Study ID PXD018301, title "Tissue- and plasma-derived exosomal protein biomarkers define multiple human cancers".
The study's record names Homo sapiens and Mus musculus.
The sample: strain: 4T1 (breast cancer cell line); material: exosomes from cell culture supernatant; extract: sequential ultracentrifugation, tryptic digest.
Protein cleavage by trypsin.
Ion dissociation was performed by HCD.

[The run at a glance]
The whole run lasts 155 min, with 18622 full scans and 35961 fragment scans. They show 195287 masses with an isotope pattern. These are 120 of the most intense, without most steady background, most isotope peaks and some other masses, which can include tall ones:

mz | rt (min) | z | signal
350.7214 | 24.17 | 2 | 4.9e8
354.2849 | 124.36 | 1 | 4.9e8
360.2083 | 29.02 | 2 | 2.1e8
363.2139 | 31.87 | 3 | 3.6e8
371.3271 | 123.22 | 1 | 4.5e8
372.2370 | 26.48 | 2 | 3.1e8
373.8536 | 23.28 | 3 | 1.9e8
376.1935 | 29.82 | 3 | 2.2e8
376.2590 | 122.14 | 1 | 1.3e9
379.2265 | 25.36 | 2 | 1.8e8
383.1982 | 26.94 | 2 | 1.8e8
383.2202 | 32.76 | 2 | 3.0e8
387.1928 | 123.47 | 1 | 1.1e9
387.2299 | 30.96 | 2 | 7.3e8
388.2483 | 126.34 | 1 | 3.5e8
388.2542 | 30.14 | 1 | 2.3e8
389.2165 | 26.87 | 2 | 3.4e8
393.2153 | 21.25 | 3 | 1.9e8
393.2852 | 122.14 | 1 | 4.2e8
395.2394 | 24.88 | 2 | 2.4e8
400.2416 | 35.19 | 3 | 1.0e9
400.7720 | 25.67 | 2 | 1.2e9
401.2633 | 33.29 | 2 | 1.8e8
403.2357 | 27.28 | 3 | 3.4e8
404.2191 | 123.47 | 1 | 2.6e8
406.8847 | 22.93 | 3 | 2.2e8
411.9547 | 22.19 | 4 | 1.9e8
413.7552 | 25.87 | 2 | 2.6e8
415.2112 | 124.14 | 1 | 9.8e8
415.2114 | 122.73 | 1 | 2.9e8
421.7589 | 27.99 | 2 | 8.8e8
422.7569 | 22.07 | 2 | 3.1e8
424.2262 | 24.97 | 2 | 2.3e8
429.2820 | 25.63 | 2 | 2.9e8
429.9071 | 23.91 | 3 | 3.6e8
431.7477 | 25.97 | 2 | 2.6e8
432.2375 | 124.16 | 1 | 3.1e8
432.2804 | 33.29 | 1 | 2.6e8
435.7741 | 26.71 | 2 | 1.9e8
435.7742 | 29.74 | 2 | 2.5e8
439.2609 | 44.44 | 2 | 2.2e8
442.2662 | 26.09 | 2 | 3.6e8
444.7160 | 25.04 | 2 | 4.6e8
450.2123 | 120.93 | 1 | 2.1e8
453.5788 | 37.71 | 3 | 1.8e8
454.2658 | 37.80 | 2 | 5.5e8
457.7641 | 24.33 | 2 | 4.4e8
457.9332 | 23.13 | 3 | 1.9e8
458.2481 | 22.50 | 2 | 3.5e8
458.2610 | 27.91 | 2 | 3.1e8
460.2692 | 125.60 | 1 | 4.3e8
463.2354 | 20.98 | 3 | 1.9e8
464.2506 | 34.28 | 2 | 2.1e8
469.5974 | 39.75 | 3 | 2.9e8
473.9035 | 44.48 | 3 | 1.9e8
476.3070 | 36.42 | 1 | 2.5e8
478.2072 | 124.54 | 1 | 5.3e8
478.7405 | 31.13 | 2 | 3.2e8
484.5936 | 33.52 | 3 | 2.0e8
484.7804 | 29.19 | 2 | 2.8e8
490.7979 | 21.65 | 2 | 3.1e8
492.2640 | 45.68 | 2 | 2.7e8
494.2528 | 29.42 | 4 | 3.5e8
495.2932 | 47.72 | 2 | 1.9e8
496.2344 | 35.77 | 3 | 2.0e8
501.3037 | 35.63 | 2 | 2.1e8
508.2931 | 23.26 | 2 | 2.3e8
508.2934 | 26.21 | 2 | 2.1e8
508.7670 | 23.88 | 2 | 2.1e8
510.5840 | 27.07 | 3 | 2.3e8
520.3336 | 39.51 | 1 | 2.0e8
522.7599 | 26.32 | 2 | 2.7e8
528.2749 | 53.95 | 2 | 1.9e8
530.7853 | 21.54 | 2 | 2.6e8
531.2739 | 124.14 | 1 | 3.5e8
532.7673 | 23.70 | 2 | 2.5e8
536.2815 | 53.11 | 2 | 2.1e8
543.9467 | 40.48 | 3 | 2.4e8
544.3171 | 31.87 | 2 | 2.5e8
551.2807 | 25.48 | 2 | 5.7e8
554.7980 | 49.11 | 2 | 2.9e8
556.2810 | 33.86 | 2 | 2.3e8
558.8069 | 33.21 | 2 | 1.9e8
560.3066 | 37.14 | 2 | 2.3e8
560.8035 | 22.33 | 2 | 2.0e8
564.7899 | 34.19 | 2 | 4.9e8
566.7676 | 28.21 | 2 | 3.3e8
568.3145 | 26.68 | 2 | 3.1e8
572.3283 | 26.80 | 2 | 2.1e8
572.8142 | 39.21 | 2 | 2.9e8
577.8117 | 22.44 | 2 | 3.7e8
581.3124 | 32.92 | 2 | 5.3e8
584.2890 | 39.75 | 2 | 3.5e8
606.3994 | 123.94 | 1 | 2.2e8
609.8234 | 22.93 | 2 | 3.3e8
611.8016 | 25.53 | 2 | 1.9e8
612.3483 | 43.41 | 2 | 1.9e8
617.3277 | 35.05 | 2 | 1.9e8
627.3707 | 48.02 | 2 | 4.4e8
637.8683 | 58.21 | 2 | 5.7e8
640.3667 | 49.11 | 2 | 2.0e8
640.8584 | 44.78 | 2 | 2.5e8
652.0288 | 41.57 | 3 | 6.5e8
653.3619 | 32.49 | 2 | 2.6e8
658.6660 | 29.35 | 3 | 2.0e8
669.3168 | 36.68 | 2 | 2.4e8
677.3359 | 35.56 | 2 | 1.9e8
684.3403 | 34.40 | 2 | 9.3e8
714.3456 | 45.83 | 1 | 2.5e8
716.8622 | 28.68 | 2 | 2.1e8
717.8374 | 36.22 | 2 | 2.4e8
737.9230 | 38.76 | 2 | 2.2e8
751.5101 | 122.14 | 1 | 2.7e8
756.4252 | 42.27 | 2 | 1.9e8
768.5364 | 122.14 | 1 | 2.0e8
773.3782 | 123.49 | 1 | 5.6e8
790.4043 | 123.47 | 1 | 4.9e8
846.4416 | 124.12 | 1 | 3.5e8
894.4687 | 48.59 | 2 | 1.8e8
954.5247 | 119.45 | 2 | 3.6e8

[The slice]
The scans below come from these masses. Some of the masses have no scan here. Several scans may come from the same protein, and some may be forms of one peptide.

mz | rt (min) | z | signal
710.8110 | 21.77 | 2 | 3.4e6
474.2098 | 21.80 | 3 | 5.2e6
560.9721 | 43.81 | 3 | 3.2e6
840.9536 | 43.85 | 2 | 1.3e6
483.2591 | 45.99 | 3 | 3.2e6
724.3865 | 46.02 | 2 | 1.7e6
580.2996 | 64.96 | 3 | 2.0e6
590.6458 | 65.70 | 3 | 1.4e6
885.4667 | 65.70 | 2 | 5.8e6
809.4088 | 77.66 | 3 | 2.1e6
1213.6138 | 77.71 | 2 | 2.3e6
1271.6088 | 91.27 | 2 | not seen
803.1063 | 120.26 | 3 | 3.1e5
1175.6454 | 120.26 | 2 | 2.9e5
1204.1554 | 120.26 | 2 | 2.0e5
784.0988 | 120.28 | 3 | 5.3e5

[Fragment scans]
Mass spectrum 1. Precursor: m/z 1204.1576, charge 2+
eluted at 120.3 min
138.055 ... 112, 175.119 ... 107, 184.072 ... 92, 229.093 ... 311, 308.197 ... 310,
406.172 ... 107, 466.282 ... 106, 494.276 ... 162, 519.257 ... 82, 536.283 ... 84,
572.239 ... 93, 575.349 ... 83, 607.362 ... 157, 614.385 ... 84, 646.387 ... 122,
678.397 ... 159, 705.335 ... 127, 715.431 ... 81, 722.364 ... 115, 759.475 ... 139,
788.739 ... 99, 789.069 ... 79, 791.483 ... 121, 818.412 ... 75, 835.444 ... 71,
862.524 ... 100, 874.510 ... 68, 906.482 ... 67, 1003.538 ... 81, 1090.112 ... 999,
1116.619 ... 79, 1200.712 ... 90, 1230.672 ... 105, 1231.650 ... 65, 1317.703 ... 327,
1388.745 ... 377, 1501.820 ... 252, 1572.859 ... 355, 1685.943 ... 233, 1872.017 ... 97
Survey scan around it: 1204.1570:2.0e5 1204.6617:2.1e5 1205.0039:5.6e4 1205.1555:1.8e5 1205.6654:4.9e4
Candidates:
1. [Carbamidomethyl]-GNPPLWLALASNLEDIASTLVR	speculative
From: Rabankyrin-5 (Ankfy1, Q810B6), if the peptide is right
Assignments:
138.055 ... 112 = unknown, 175.119 ... 107 = y1+, 184.072 ... 92 = unknown, 229.093 ... 311 = b2+, 308.197 ... 310 = internal-PPL,
406.172 ... 107 = b4-NH3+, 466.282 ... 106 = unknown, 494.276 ... 162 = internal-PPLW, 519.257 ... 82 = b5-NH3+, 536.283 ... 84 = b5+,
572.239 ... 93 = unknown, 575.349 ... 83 = y5+, 607.362 ... 157 = internal-PPLWL, 614.385 ... 84 = unknown, 646.387 ... 122 = y6+,
678.397 ... 159 = internal-PPLWLA, 705.335 ... 127 = b6-NH3+, 715.431 ... 81 = unknown, 722.364 ... 115 = b6+, 759.475 ... 139 = y7+,
788.739 ... 99 = unknown, 789.069 ... 79 = unknown, 791.483 ... 121 = unknown, 818.412 ... 75 = b7-NH3+, 835.444 ... 71 = b7+,
862.524 ... 100 = unknown, 874.510 ... 68 = y8+, 906.482 ... 67 = b8+, 1003.538 ... 81 = y9+, 1090.112 ... 999 = y20++,
1116.619 ... 79 = y10+, 1200.712 ... 90 = unknown, 1230.672 ... 105 = y11+, 1231.650 ... 65 = unknown, 1317.703 ... 327 = y12+,
1388.745 ... 377 = y13+, 1501.820 ... 252 = y14+, 1572.859 ... 355 = y15+, 1685.943 ... 233 = y16+, 1872.017 ... 97 = y17+

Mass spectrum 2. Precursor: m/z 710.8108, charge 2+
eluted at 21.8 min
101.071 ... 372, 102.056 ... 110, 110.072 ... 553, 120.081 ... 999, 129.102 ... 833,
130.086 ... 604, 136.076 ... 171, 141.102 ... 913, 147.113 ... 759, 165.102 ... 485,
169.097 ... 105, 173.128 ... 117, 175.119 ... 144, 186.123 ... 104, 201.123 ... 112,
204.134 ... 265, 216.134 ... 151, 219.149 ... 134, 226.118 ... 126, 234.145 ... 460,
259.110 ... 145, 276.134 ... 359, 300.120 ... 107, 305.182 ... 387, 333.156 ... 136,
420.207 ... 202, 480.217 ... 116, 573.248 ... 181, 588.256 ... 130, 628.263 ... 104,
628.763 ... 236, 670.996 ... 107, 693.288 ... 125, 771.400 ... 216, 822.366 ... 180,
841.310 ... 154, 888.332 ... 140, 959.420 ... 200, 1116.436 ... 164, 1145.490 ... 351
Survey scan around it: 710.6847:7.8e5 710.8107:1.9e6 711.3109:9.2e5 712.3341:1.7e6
Candidates:
1. FQGEHC[Carbamidomethyl]EIDASK	firm
From: Urokinase-type plasminogen activator (Plau, P06869)
Assignments:
101.071 ... 372 = Imm-Q, 102.056 ... 110 = Imm-E, 110.072 ... 553 = Imm-H, 120.081 ... 999 = Imm-F, 129.102 ... 833 = y1-H2O+,
130.086 ... 604 = y1-NH3+, 136.076 ... 171 = unknown, 141.102 ... 913 = unknown, 147.113 ... 759 = y1+, 165.102 ... 485 = unknown,
169.097 ... 105 = unknown, 173.128 ... 117 = unknown, 175.119 ... 144 = unknown, 186.123 ... 104 = unknown, 201.123 ... 112 = unknown,
204.134 ... 265 = unknown, 216.134 ... 151 = y2-H2O+, 219.149 ... 134 = unknown, 226.118 ... 126 = unknown, 234.145 ... 460 = y2+,
259.110 ... 145 = b2-NH3+, 276.134 ... 359 = b2+, 300.120 ... 107 = unknown, 305.182 ... 387 = y3+, 333.156 ... 136 = b3+,
420.207 ... 202 = y4+, 480.217 ... 116 = y8++, 573.248 ... 181 = y10++, 588.256 ... 130 = unknown, 628.263 ... 104 = unknown,
628.763 ... 236 = unknown, 670.996 ... 107 = unknown, 693.288 ... 125 = unknown, 771.400 ... 216 = unknown, 822.366 ... 180 = y7+,
841.310 ... 154 = unknown, 888.332 ... 140 = b7+, 959.420 ... 200 = y8+, 1116.436 ... 164 = b9+, 1145.490 ... 351 = y10+

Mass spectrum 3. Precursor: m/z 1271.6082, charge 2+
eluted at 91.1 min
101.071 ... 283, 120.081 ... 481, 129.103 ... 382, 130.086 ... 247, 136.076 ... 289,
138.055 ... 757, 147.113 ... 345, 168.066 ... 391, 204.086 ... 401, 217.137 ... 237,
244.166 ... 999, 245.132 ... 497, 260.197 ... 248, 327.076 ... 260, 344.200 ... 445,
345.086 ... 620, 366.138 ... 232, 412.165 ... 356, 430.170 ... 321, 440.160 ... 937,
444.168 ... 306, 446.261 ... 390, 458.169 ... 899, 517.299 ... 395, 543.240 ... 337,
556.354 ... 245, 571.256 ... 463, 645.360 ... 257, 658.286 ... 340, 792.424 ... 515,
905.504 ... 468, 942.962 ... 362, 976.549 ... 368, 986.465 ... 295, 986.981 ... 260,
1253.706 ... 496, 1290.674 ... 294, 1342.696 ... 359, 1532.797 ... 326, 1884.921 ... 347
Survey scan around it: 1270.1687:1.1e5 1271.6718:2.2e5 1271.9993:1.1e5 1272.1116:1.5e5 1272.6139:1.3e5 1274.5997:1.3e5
Candidates:
1. C[Pyro-carbamidomethyl]GGSLISPC[Carbamidomethyl]WVASAAHC[Carbamidomethyl]FIQLPK	speculative
From: Urokinase-type plasminogen activator (Plau, P06869), if the peptide is right
Assignments:
101.071 ... 283 = Imm-Q, 120.081 ... 481 = Imm-F, 129.103 ... 382 = y1-H2O+, 130.086 ... 247 = y1-NH3+, 136.076 ... 289 = unknown,
138.055 ... 757 = unknown, 147.113 ... 345 = y1+, 168.066 ... 391 = unknown, 204.086 ... 401 = unknown, 217.137 ... 237 = unknown,
244.166 ... 999 = y2+, 245.132 ... 497 = unknown, 260.197 ... 248 = unknown, 327.076 ... 260 = b4-H2O+, 344.200 ... 445 = unknown,
345.086 ... 620 = b4+, 366.138 ... 232 = unknown, 412.165 ... 356 = unknown, 430.170 ... 321 = unknown, 440.160 ... 937 = b5-H2O+,
444.168 ... 306 = internal-PC[Carbamidomethyl]W, 446.261 ... 390 = unknown, 458.169 ... 899 = b5+, 517.299 ... 395 = unknown, 543.240 ... 337 = internal-PC[Carbamidomethyl]WV,
556.354 ... 245 = unknown, 571.256 ... 463 = b6+, 645.360 ... 257 = unknown, 658.286 ... 340 = b7+, 792.424 ... 515 = unknown,
905.504 ... 468 = y7+, 942.962 ... 362 = y16++, 976.549 ... 368 = unknown, 986.465 ... 295 = unknown, 986.981 ... 260 = unknown,
1253.706 ... 496 = unknown, 1290.674 ... 294 = unknown, 1342.696 ... 359 = y12+, 1532.797 ... 326 = unknown, 1884.921 ... 347 = y16+

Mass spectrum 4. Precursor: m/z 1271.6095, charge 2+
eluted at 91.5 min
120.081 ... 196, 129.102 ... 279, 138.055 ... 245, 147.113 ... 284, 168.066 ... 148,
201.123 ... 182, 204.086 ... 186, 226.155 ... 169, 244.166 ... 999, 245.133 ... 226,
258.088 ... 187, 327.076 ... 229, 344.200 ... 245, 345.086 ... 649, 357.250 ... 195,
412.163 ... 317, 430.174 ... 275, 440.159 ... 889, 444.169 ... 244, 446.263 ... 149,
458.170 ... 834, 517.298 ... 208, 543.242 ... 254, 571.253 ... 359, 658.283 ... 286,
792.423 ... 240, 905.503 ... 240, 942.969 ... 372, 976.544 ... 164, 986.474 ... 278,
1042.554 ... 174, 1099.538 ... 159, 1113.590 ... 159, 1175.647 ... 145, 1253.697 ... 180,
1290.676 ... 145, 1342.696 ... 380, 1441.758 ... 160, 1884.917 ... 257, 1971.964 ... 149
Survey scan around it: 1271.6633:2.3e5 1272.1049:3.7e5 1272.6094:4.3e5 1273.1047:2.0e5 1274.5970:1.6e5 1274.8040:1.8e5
Candidates:
1. C[Pyro-carbamidomethyl]GGSLISPC[Carbamidomethyl]WVASAAHC[Carbamidomethyl]FIQLPK	fair
From: Urokinase-type plasminogen activator (Plau, P06869), if the peptide is right
Assignments:
120.081 ... 196 = Imm-F, 129.102 ... 279 = y1-H2O+, 138.055 ... 245 = unknown, 147.113 ... 284 = y1+, 168.066 ... 148 = unknown,
201.123 ... 182 = internal-SL, 204.086 ... 186 = unknown, 226.155 ... 169 = y2-H2O+, 244.166 ... 999 = y2+, 245.133 ... 226 = unknown,
258.088 ... 187 = internal-PC[Carbamidomethyl], 327.076 ... 229 = b4-H2O+, 344.200 ... 245 = unknown, 345.086 ... 649 = b4+, 357.250 ... 195 = y3+,
412.163 ... 317 = unknown, 430.174 ... 275 = a5+, 440.159 ... 889 = b5-H2O+, 444.169 ... 244 = internal-PC[Carbamidomethyl]W, 446.263 ... 149 = unknown,
458.170 ... 834 = b5+, 517.298 ... 208 = unknown, 543.242 ... 254 = internal-PC[Carbamidomethyl]WV, 571.253 ... 359 = b6+, 658.283 ... 286 = b7+,
792.423 ... 240 = unknown, 905.503 ... 240 = y7+, 942.969 ... 372 = y16++, 976.544 ... 164 = unknown, 986.474 ... 278 = y17++,
1042.554 ... 174 = y8+, 1099.538 ... 159 = unknown, 1113.590 ... 159 = y9+, 1175.647 ... 145 = unknown, 1253.697 ... 180 = unknown,
1290.676 ... 145 = unknown, 1342.696 ... 380 = y12+, 1441.758 ... 160 = y13+, 1884.917 ... 257 = y16+, 1971.964 ... 149 = y17+

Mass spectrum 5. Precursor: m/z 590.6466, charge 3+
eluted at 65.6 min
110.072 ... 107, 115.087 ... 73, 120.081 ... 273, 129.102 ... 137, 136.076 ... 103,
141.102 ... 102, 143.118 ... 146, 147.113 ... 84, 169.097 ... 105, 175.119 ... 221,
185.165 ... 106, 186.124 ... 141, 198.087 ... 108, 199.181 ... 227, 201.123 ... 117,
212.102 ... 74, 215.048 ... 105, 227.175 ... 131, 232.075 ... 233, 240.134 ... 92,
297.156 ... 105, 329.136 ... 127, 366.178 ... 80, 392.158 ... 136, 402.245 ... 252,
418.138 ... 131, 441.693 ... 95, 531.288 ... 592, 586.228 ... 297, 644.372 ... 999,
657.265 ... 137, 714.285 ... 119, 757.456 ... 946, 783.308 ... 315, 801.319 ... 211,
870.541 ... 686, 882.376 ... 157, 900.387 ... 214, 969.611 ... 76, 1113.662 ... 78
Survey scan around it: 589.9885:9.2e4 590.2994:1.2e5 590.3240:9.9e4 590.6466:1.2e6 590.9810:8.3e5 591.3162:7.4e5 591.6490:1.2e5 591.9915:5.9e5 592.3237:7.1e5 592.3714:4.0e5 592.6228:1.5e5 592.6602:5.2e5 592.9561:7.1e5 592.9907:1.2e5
Candidates:
1. AC[Carbamidomethyl]AN[Deamidated]PAAGSVILLENLR	firm
From: Phosphoglycerate kinase 1 (PGK1, P00558, Homo sapiens)
Assignments:
110.072 ... 107 = unknown, 115.087 ... 73 = unknown, 120.081 ... 273 = unknown, 129.102 ... 137 = unknown, 136.076 ... 103 = unknown,
141.102 ... 102 = internal-PA-CO, 143.118 ... 146 = unknown, 147.113 ... 84 = unknown, 169.097 ... 105 = internal-PA, 175.119 ... 221 = y1+,
185.165 ... 106 = unknown, 186.124 ... 141 = unknown, 198.087 ... 108 = unknown, 199.181 ... 227 = internal-IL-CO, 201.123 ... 117 = unknown,
212.102 ... 74 = unknown, 215.048 ... 105 = unknown, 227.175 ... 131 = internal-IL, 232.075 ... 233 = b2+, 240.134 ... 92 = internal-PAA,
297.156 ... 105 = internal-PAAG, 329.136 ... 127 = unknown, 366.178 ... 80 = unknown, 392.158 ... 136 = unknown, 402.245 ... 252 = y3+,
418.138 ... 131 = b4+, 441.693 ... 95 = unknown, 531.288 ... 592 = y4+, 586.228 ... 297 = b6+, 644.372 ... 999 = y5+,
657.265 ... 137 = b7+, 714.285 ... 119 = b8+, 757.456 ... 946 = y6+, 783.308 ... 315 = b9-H2O+, 801.319 ... 211 = b9+,
870.541 ... 686 = y7+, 882.376 ... 157 = b10-H2O+, 900.387 ... 214 = b10+, 969.611 ... 76 = y8+, 1113.662 ... 78 = y10+

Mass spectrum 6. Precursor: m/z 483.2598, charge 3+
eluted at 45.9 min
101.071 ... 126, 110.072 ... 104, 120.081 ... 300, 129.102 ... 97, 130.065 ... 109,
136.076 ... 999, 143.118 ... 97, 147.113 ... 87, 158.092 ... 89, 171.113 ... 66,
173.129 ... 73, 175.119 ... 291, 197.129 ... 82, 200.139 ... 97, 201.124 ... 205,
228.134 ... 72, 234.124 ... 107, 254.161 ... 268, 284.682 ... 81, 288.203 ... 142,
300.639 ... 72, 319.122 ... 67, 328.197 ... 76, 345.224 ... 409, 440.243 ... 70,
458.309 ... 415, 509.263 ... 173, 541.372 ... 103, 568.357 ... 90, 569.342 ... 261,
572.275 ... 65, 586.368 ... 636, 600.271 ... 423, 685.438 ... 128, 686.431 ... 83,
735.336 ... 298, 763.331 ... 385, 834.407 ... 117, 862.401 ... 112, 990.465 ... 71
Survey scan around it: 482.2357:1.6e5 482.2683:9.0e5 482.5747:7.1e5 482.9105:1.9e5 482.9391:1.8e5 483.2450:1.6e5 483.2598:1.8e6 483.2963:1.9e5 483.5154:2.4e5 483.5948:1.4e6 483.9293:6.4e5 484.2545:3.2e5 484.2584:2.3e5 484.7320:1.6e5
Candidates:
1. RPWC[Carbamidomethyl]YVQIGLR	firm
From: Urokinase-type plasminogen activator (Plau, P06869)
Assignments:
101.071 ... 126 = Imm-Q, 110.072 ... 104 = unknown, 120.081 ... 300 = unknown, 129.102 ... 97 = unknown, 130.065 ... 109 = unknown,
136.076 ... 999 = Imm-Y, 143.118 ... 97 = internal-IG-CO, 147.113 ... 87 = unknown, 158.092 ... 89 = y1-NH3+, 171.113 ... 66 = internal-IG,
173.129 ... 73 = unknown, 175.119 ... 291 = y1+, 197.129 ... 82 = unknown, 200.139 ... 97 = internal-VQ-CO, 201.124 ... 205 = unknown,
228.134 ... 72 = internal-VQ, 234.124 ... 107 = unknown, 254.161 ... 268 = b2+, 284.682 ... 81 = unknown, 288.203 ... 142 = y2+,
300.639 ... 72 = b4++, 319.122 ... 67 = unknown, 328.197 ... 76 = y3-NH3+, 345.224 ... 409 = y3+, 440.243 ... 70 = b3+,
458.309 ... 415 = y4+, 509.263 ... 173 = unknown, 541.372 ... 103 = unknown, 568.357 ... 90 = unknown, 569.342 ... 261 = y5-NH3+,
572.275 ... 65 = b9-NH3++, 586.368 ... 636 = y5+, 600.271 ... 423 = b4+, 685.438 ... 128 = y6+, 686.431 ... 83 = unknown,
735.336 ... 298 = a5+, 763.331 ... 385 = b5+, 834.407 ... 117 = a6+, 862.401 ... 112 = b6+, 990.465 ... 71 = b7+

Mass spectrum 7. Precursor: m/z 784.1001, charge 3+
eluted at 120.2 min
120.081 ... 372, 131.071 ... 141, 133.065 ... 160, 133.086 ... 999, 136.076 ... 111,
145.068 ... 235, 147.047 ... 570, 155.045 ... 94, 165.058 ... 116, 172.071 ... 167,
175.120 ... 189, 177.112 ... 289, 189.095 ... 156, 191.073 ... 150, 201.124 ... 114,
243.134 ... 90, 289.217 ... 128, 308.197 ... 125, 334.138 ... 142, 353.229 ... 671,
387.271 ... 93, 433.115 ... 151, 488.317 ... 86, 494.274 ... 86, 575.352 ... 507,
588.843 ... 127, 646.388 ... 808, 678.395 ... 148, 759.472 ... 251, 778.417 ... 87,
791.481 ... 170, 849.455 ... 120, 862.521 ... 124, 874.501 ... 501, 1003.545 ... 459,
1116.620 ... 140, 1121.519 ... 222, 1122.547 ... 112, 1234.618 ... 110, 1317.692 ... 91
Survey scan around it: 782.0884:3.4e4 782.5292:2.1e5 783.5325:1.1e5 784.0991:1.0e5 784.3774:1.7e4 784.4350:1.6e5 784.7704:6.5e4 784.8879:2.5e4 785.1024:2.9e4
Candidates:
1. GNPPLWLALASNLEDIASTLVR	firm
From: Rabankyrin-5 (Ankfy1, Q810B6)
Assignments:
120.081 ... 372 = unknown, 131.071 ... 141 = unknown, 133.065 ... 160 = unknown, 133.086 ... 999 = unknown, 136.076 ... 111 = unknown,
145.068 ... 235 = unknown, 147.047 ... 570 = unknown, 155.045 ... 94 = b2-NH3+, 165.058 ... 116 = unknown, 172.071 ... 167 = b2+,
175.120 ... 189 = y1+, 177.112 ... 289 = unknown, 189.095 ... 156 = unknown, 191.073 ... 150 = unknown, 201.124 ... 114 = unknown,
243.134 ... 90 = unknown, 289.217 ... 128 = unknown, 308.197 ... 125 = internal-PPL, 334.138 ... 142 = unknown, 353.229 ... 671 = unknown,
387.271 ... 93 = y3+, 433.115 ... 151 = unknown, 488.317 ... 86 = y4+, 494.274 ... 86 = internal-PPLW, 575.352 ... 507 = y5+,
588.843 ... 127 = unknown, 646.388 ... 808 = y6+, 678.395 ... 148 = internal-PPLWLA, 759.472 ... 251 = y7+, 778.417 ... 87 = b7+,
791.481 ... 170 = unknown, 849.455 ... 120 = b8+, 862.521 ... 124 = unknown, 874.501 ... 501 = y8+, 1003.545 ... 459 = y9+,
1116.620 ... 140 = y10+, 1121.519 ... 222 = unknown, 1122.547 ... 112 = unknown, 1234.618 ... 110 = unknown, 1317.692 ... 91 = y12+

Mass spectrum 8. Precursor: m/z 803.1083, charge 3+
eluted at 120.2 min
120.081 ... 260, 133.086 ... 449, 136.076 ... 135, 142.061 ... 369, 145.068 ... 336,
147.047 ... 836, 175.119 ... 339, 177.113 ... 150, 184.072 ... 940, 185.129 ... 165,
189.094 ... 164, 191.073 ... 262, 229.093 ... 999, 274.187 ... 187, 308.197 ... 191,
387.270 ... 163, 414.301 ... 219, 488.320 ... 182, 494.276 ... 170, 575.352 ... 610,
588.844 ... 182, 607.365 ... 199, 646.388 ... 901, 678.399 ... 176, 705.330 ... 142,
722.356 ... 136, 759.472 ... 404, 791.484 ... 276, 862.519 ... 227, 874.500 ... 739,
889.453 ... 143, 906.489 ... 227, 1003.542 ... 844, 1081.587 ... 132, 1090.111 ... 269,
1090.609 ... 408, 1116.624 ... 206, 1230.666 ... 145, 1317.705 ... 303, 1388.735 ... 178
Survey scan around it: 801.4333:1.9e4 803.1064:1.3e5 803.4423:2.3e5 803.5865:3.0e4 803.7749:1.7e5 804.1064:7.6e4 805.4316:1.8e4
Compared with scan 7, the neutral mass is about 57.02 Da heavier. Recurring here: that scan's y4+, y5+, y6+, y7+, y8+, y9+, y10+ and y12+. Shifted by that mass: scan 7's b2+ to 229.093, b8+ to 906.489.
Candidates:
1. [Carbamidomethyl]-GNPPLWLALASNLEDIASTLVR	tentative
From: Rabankyrin-5 (Ankfy1, Q810B6), if the peptide is right
Assignments:
120.081 ... 260 = unknown, 133.086 ... 449 = unknown, 136.076 ... 135 = unknown, 142.061 ... 369 = unknown, 145.068 ... 336 = unknown,
147.047 ... 836 = unknown, 175.119 ... 339 = y1+, 177.113 ... 150 = unknown, 184.072 ... 940 = unknown, 185.129 ... 165 = internal-LA,
189.094 ... 164 = unknown, 191.073 ... 262 = unknown, 229.093 ... 999 = b2+, 274.187 ... 187 = y2+, 308.197 ... 191 = internal-PPL,
387.270 ... 163 = y3+, 414.301 ... 219 = unknown, 488.320 ... 182 = y4+, 494.276 ... 170 = internal-PPLW, 575.352 ... 610 = y5+,
588.844 ... 182 = unknown, 607.365 ... 199 = internal-PPLWL, 646.388 ... 901 = y6+, 678.399 ... 176 = internal-PPLWLA, 705.330 ... 142 = b6-NH3+,
722.356 ... 136 = b6+, 759.472 ... 404 = y7+, 791.484 ... 276 = unknown, 862.519 ... 227 = unknown, 874.500 ... 739 = y8+,
889.453 ... 143 = b8-NH3+, 906.489 ... 227 = b8+, 1003.542 ... 844 = y9+, 1081.587 ... 132 = y20-NH3++, 1090.111 ... 269 = y20++,
1090.609 ... 408 = b10+, 1116.624 ... 206 = y10+, 1230.666 ... 145 = y11+, 1317.705 ... 303 = y12+, 1388.735 ... 178 = y13+

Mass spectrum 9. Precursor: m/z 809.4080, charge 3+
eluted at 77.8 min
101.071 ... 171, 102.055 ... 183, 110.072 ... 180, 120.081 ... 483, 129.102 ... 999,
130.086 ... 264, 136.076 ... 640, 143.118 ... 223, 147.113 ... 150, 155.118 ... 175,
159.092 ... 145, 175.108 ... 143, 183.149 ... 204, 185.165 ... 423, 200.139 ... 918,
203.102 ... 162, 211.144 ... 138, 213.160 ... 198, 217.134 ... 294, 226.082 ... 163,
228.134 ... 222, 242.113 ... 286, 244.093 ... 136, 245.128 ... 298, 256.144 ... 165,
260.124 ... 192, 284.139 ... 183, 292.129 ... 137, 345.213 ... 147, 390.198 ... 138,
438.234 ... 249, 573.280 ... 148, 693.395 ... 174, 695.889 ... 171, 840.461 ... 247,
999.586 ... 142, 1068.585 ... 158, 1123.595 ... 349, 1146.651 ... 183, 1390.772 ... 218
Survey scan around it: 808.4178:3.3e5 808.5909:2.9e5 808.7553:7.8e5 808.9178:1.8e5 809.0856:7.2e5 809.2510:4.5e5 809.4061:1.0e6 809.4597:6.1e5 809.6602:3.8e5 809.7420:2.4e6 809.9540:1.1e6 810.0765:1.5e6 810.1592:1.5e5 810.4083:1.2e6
Candidates:
1. IVGGEFTEVENQPWFAAIYQK	good
From: Urokinase-type plasminogen activator (Plau, P06869)
Assignments:
101.071 ... 171 = Imm-Q, 102.055 ... 183 = Imm-E, 110.072 ... 180 = unknown, 120.081 ... 483 = Imm-F, 129.102 ... 999 = y1-H2O+,
130.086 ... 264 = y1-NH3+, 136.076 ... 640 = Imm-Y, 143.118 ... 223 = unknown, 147.113 ... 150 = y1+, 155.118 ... 175 = unknown,
159.092 ... 145 = Imm-W, 175.108 ... 143 = unknown, 183.149 ... 204 = unknown, 185.165 ... 423 = a2+, 200.139 ... 918 = unknown,
203.102 ... 162 = unknown, 211.144 ... 138 = unknown, 213.160 ... 198 = b2+, 217.134 ... 294 = unknown, 226.082 ... 163 = internal-GGE-H2O,
228.134 ... 222 = unknown, 242.113 ... 286 = unknown, 244.093 ... 136 = internal-GGE, 245.128 ... 298 = unknown, 256.144 ... 165 = unknown,
260.124 ... 192 = unknown, 284.139 ... 183 = unknown, 292.129 ... 137 = unknown, 345.213 ... 147 = unknown, 390.198 ... 138 = unknown,
438.234 ... 249 = y3+, 573.280 ... 148 = internal-PWFAA, 693.395 ... 174 = y6+, 695.889 ... 171 = unknown, 840.461 ... 247 = y7+,
999.586 ... 142 = unknown, 1068.585 ... 158 = unknown, 1123.595 ... 349 = y9+, 1146.651 ... 183 = unknown, 1390.772 ... 218 = unknown

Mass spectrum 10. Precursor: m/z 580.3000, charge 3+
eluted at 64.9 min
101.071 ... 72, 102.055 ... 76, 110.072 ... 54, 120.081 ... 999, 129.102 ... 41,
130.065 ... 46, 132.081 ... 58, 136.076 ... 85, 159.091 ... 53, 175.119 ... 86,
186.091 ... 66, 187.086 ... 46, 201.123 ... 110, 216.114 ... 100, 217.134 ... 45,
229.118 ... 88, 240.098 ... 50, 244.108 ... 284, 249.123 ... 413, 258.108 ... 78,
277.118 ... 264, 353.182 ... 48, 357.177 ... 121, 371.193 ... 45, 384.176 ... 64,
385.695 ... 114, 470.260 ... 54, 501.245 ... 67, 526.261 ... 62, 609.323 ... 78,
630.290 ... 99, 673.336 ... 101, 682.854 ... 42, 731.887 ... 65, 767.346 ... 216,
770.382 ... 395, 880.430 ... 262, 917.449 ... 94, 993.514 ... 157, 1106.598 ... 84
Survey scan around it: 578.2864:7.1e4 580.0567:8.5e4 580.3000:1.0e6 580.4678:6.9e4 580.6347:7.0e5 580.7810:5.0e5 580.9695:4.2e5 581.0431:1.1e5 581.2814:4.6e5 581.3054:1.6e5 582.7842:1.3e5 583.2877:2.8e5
Candidates:
1. FEVEQLILHEYYR	firm
From: Urokinase-type plasminogen activator (Plau, P06869)
Assignments:
101.071 ... 72 = Imm-Q, 102.055 ... 76 = Imm-E, 110.072 ... 54 = Imm-H, 120.081 ... 999 = Imm-F, 129.102 ... 41 = unknown,
130.065 ... 46 = unknown, 132.081 ... 58 = unknown, 136.076 ... 85 = Imm-Y, 159.091 ... 53 = unknown, 175.119 ... 86 = y1+,
186.091 ... 66 = unknown, 187.086 ... 46 = unknown, 201.123 ... 110 = internal-EV-CO, 216.114 ... 100 = unknown, 217.134 ... 45 = unknown,
229.118 ... 88 = internal-EV, 240.098 ... 50 = internal-EQ-H2O, 244.108 ... 284 = unknown, 249.123 ... 413 = a2+, 258.108 ... 78 = internal-EQ,
277.118 ... 264 = b2+, 353.182 ... 48 = internal-EQL-H2O, 357.177 ... 121 = internal-VEQ, 371.193 ... 45 = internal-EQL, 384.176 ... 64 = y5++,
385.695 ... 114 = unknown, 470.260 ... 54 = internal-VEQL, 501.245 ... 67 = y3+, 526.261 ... 62 = unknown, 609.323 ... 78 = y9-NH3++,
630.290 ... 99 = y4+, 673.336 ... 101 = unknown, 682.854 ... 42 = unknown, 731.887 ... 65 = y11++, 767.346 ... 216 = y5+,
770.382 ... 395 = unknown, 880.430 ... 262 = y6+, 917.449 ... 94 = unknown, 993.514 ... 157 = y7+, 1106.598 ... 84 = y8+

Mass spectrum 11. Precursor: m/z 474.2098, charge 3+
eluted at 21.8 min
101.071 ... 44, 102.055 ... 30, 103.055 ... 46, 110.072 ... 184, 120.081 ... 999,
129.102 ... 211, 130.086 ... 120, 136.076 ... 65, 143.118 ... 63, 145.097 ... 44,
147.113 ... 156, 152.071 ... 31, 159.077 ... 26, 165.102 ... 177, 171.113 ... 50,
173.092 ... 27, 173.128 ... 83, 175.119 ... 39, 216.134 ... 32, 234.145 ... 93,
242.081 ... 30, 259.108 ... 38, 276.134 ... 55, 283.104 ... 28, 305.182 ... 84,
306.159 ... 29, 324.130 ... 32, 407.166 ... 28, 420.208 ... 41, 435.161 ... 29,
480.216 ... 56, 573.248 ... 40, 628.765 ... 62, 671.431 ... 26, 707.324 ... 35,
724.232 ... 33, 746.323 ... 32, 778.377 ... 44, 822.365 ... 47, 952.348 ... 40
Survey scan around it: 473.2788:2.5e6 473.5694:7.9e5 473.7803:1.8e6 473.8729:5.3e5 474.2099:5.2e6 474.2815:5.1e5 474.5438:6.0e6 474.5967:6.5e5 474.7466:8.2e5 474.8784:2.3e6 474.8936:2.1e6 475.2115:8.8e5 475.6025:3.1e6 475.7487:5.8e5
The same neutral mass as scan 2, in a different charge state and at about the same time. Shared peaks include scan 2's b2+, y1+, y2+, y3+, y4+, y7+, y8++ and y10++.
Candidates:
1. FQGEHC[Carbamidomethyl]EIDASK	firm
From: Urokinase-type plasminogen activator (Plau, P06869)
Assignments:
101.071 ... 44 = Imm-Q, 102.055 ... 30 = Imm-E, 103.055 ... 46 = unknown, 110.072 ... 184 = Imm-H, 120.081 ... 999 = Imm-F,
129.102 ... 211 = y1-H2O+, 130.086 ... 120 = y1-NH3+, 136.076 ... 65 = unknown, 143.118 ... 63 = unknown, 145.097 ... 44 = unknown,
147.113 ... 156 = y1+, 152.071 ... 31 = unknown, 159.077 ... 26 = internal-AS, 165.102 ... 177 = unknown, 171.113 ... 50 = unknown,
173.092 ... 27 = unknown, 173.128 ... 83 = unknown, 175.119 ... 39 = unknown, 216.134 ... 32 = y2-H2O+, 234.145 ... 93 = y2+,
242.081 ... 30 = unknown, 259.108 ... 38 = b2-NH3+, 276.134 ... 55 = b2+, 283.104 ... 28 = unknown, 305.182 ... 84 = y3+,
306.159 ... 29 = unknown, 324.130 ... 32 = internal-GEH, 407.166 ... 28 = unknown, 420.208 ... 41 = y4+, 435.161 ... 29 = unknown,
480.216 ... 56 = y8++, 573.248 ... 40 = y10++, 628.765 ... 62 = unknown, 671.431 ... 26 = unknown, 707.324 ... 35 = unknown,
724.232 ... 33 = unknown, 746.323 ... 32 = unknown, 778.377 ... 44 = unknown, 822.365 ... 47 = y7+, 952.348 ... 40 = unknown

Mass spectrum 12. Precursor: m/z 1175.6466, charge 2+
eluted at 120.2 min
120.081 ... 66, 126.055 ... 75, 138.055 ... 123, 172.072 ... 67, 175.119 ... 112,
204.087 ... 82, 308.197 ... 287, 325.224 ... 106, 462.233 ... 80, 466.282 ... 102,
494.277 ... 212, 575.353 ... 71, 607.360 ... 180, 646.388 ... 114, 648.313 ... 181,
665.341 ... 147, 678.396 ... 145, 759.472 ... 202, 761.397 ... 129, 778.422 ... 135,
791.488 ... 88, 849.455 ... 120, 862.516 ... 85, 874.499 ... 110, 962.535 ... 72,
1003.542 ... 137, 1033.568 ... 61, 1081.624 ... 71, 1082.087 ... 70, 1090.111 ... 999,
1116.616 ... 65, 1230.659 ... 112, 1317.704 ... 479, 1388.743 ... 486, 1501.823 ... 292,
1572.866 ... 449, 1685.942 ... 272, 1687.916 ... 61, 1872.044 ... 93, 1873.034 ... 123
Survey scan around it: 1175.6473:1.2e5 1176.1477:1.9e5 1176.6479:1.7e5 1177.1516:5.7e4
The same neutral mass as scan 7, at another charge and at about the same time. Recurring here: that scan's y1+, y5+, y6+, y7+, y8+, y9+, y10+ and y12+.
Candidates:
1. GNPPLWLALASNLEDIASTLVR	firm
From: Rabankyrin-5 (Ankfy1, Q810B6)
Assignments:
120.081 ... 66 = unknown, 126.055 ... 75 = unknown, 138.055 ... 123 = unknown, 172.072 ... 67 = b2+, 175.119 ... 112 = y1+,
204.087 ... 82 = unknown, 308.197 ... 287 = internal-PPL, 325.224 ... 106 = unknown, 462.233 ... 80 = b5-NH3+, 466.282 ... 102 = unknown,
494.277 ... 212 = internal-PPLW, 575.353 ... 71 = y5+, 607.360 ... 180 = internal-PPLWL, 646.388 ... 114 = y6+, 648.313 ... 181 = b6-NH3+,
665.341 ... 147 = b6+, 678.396 ... 145 = internal-PPLWLA, 759.472 ... 202 = y7+, 761.397 ... 129 = b7-NH3+, 778.422 ... 135 = b7+,
791.488 ... 88 = unknown, 849.455 ... 120 = b8+, 862.516 ... 85 = unknown, 874.499 ... 110 = y8+, 962.535 ... 72 = b9+,
1003.542 ... 137 = y9+, 1033.568 ... 61 = b10+, 1081.624 ... 71 = unknown, 1082.087 ... 70 = unknown, 1090.111 ... 999 = y20++,
1116.616 ... 65 = y10+, 1230.659 ... 112 = y11+, 1317.704 ... 479 = y12+, 1388.743 ... 486 = y13+, 1501.823 ... 292 = y14+,
1572.866 ... 449 = y15+, 1685.942 ... 272 = y16+, 1687.916 ... 61 = unknown, 1872.044 ... 93 = y17+, 1873.034 ... 123 = y17+ M+1

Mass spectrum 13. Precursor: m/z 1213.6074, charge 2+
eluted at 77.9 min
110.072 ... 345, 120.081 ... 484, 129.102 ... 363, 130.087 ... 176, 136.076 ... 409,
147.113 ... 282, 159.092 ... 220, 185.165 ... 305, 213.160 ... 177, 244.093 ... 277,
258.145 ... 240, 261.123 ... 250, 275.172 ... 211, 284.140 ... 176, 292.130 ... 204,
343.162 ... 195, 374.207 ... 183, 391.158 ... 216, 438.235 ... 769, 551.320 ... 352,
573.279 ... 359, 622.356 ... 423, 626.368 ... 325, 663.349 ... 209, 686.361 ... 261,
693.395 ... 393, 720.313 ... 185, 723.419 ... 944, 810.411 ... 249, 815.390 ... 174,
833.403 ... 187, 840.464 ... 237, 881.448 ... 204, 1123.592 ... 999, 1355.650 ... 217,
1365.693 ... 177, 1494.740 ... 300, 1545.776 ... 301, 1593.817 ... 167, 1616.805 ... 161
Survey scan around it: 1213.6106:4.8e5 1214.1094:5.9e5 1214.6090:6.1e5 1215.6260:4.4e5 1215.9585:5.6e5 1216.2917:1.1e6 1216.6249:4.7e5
Same neutral mass as scan 9, at another charge and at about the same time. The peaks in common include that scan's b2+, y1+, y3+, y6+, y7+ and y9+.
Candidates:
1. IVGGEFTEVENQPWFAAIYQK	firm
From: Urokinase-type plasminogen activator (Plau, P06869)
Assignments:
110.072 ... 345 = unknown, 120.081 ... 484 = Imm-F, 129.102 ... 363 = y1-H2O+, 130.087 ... 176 = y1-NH3+, 136.076 ... 409 = Imm-Y,
147.113 ... 282 = y1+, 159.092 ... 220 = Imm-W, 185.165 ... 305 = a2+, 213.160 ... 177 = b2+, 244.093 ... 277 = internal-EN,
258.145 ... 240 = y2-NH3+, 261.123 ... 250 = unknown, 275.172 ... 211 = y2+, 284.140 ... 176 = internal-PW, 292.130 ... 204 = internal-YQ,
343.162 ... 195 = internal-VEN, 374.207 ... 183 = unknown, 391.158 ... 216 = unknown, 438.235 ... 769 = y3+, 551.320 ... 352 = y4+,
573.279 ... 359 = internal-PWFAA, 622.356 ... 423 = y5+, 626.368 ... 325 = unknown, 663.349 ... 209 = unknown, 686.361 ... 261 = unknown,
693.395 ... 393 = y6+, 720.313 ... 185 = unknown, 723.419 ... 944 = unknown, 810.411 ... 249 = unknown, 815.390 ... 174 = b8-H2O+,
833.403 ... 187 = b8+, 840.464 ... 237 = y7+, 881.448 ... 204 = unknown, 1123.592 ... 999 = y9+, 1355.650 ... 217 = unknown,
1365.693 ... 177 = y11+, 1494.740 ... 300 = y12+, 1545.776 ... 301 = unknown, 1593.817 ... 167 = y13+, 1616.805 ... 161 = unknown

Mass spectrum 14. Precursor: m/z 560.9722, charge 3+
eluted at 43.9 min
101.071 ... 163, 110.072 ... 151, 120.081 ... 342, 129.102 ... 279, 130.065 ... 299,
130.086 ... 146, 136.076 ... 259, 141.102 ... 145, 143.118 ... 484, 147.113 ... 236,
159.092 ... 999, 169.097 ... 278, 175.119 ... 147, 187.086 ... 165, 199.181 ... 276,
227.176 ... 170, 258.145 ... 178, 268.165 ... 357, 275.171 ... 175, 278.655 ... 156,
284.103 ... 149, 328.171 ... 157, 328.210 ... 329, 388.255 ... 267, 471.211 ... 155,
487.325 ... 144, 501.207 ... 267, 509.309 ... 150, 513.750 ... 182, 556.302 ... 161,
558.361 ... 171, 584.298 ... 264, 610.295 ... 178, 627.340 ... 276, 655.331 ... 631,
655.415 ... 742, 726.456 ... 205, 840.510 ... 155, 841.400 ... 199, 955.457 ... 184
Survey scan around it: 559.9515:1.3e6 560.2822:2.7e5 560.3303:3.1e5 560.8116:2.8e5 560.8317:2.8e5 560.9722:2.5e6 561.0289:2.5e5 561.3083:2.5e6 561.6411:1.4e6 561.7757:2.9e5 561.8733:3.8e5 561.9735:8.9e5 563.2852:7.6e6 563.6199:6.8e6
Candidates:
1. GRPC[Carbamidomethyl]LAWNAPAVLQK	firm
From: Urokinase-type plasminogen activator (Plau, P06869)
Assignments:
101.071 ... 163 = Imm-Q, 110.072 ... 151 = unknown, 120.081 ... 342 = unknown, 129.102 ... 279 = y1-H2O+, 130.065 ... 299 = unknown,
130.086 ... 146 = y1-NH3+, 136.076 ... 259 = unknown, 141.102 ... 145 = internal-AP-CO, 143.118 ... 484 = unknown, 147.113 ... 236 = y1+,
159.092 ... 999 = Imm-W, 169.097 ... 278 = internal-AP, 175.119 ... 147 = unknown, 187.086 ... 165 = unknown, 199.181 ... 276 = unknown,
227.176 ... 170 = unknown, 258.145 ... 178 = y2-NH3+, 268.165 ... 357 = internal-PAV, 275.171 ... 175 = y2+, 278.655 ... 156 = unknown,
284.103 ... 149 = unknown, 328.171 ... 157 = b6++, 328.210 ... 329 = y6++, 388.255 ... 267 = y3+, 471.211 ... 155 = b4+,
487.325 ... 144 = y4+, 501.207 ... 267 = unknown, 509.309 ... 150 = internal-PAVLQ, 513.750 ... 182 = b9++, 556.302 ... 161 = a5+,
558.361 ... 171 = y5+, 584.298 ... 264 = b5+, 610.295 ... 178 = unknown, 627.340 ... 276 = a6+, 655.331 ... 631 = b6+,
655.415 ... 742 = y6+, 726.456 ... 205 = y7+, 840.510 ... 155 = unknown, 841.400 ... 199 = unknown, 955.457 ... 184 = b8+

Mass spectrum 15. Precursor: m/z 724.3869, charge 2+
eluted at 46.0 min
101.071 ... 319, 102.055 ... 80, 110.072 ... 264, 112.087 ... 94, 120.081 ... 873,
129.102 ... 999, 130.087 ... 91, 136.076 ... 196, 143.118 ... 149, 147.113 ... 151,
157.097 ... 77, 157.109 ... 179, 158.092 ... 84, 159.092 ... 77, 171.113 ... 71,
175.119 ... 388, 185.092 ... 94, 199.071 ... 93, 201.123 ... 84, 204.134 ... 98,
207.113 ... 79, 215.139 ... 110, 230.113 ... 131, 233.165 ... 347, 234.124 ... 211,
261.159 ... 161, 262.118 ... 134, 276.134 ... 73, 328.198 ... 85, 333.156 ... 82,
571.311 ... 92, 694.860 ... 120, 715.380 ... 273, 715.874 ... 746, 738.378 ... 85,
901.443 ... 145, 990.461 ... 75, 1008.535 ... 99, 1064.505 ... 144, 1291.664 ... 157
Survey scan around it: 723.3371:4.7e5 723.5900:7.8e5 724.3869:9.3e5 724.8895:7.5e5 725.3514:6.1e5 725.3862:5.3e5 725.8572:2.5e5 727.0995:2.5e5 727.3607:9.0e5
Candidates:
1. RPWC[Carbamidomethyl]YVQIGLR	good
From: Urokinase-type plasminogen activator (Plau, P06869)
Assignments:
101.071 ... 319 = Imm-Q, 102.055 ... 80 = unknown, 110.072 ... 264 = unknown, 112.087 ... 94 = Imm-R-NH3, 120.081 ... 873 = unknown,
129.102 ... 999 = unknown, 130.087 ... 91 = unknown, 136.076 ... 196 = Imm-Y, 143.118 ... 149 = unknown, 147.113 ... 151 = unknown,
157.097 ... 77 = unknown, 157.109 ... 179 = y1-H2O+, 158.092 ... 84 = y1-NH3+, 159.092 ... 77 = Imm-W, 171.113 ... 71 = unknown,
175.119 ... 388 = y1+, 185.092 ... 94 = unknown, 199.071 ... 93 = unknown, 201.123 ... 84 = unknown, 204.134 ... 98 = unknown,
207.113 ... 79 = unknown, 215.139 ... 110 = unknown, 230.113 ... 131 = unknown, 233.165 ... 347 = unknown, 234.124 ... 211 = unknown,
261.159 ... 161 = unknown, 262.118 ... 134 = unknown, 276.134 ... 73 = unknown, 328.198 ... 85 = y3-NH3+, 333.156 ... 82 = unknown,
571.311 ... 92 = unknown, 694.860 ... 120 = unknown, 715.380 ... 273 = parent-H2O++, 715.874 ... 746 = parent-NH3++, 738.378 ... 85 = unknown,
901.443 ... 145 = unknown, 990.461 ... 75 = b7+, 1008.535 ... 99 = y8+, 1064.505 ... 144 = unknown, 1291.664 ... 157 = y10+

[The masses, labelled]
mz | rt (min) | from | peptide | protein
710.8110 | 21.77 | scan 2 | FQGEHC[Carbamidomethyl]EIDASK | Plau
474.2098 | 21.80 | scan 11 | FQGEHC[Carbamidomethyl]EIDASK | Plau
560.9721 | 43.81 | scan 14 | GRPC[Carbamidomethyl]LAWNAPAVLQK | Plau
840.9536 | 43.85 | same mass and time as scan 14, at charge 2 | GRPC[Carbamidomethyl]LAWNAPAVLQK | Plau
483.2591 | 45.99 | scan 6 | RPWC[Carbamidomethyl]YVQIGLR | Plau
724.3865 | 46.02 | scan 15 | RPWC[Carbamidomethyl]YVQIGLR | Plau
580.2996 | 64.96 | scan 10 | FEVEQLILHEYYR | Plau
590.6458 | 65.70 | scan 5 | AC[Carbamidomethyl]AN[Deamidated]PAAGSVILLENLR | PGK1
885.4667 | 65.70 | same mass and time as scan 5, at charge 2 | AC[Carbamidomethyl]AN[Deamidated]PAAGSVILLENLR | PGK1
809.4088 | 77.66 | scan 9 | IVGGEFTEVENQPWFAAIYQK | Plau
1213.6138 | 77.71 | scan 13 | IVGGEFTEVENQPWFAAIYQK | Plau
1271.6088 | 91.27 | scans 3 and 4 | C[Pyro-carbamidomethyl]GGSLISPC[Carbamidomethyl]WVASAAHC[Carbamidomethyl]FIQLPK (uncertain) | Plau, if the peptide is right
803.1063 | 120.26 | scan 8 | [Carbamidomethyl]-GNPPLWLALASNLEDIASTLVR (uncertain) | Ankfy1, if the peptide is right
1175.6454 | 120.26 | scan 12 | GNPPLWLALASNLEDIASTLVR | Ankfy1
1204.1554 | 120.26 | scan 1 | [Carbamidomethyl]-GNPPLWLALASNLEDIASTLVR (only a guess) | Ankfy1, if the peptide is right
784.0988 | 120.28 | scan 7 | GNPPLWLALASNLEDIASTLVR | Ankfy1

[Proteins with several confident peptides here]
- Scans 2, 6, 9, 10, 11, 13, 14 and 15: 5 peptides of Urokinase-type plasminogen activator (Plau, P06869). These scans cover residues 58-69, 89-103, 131-141, 180-200 and 256-268 of its 433 residues. Scans 3 and 4 may belong here too.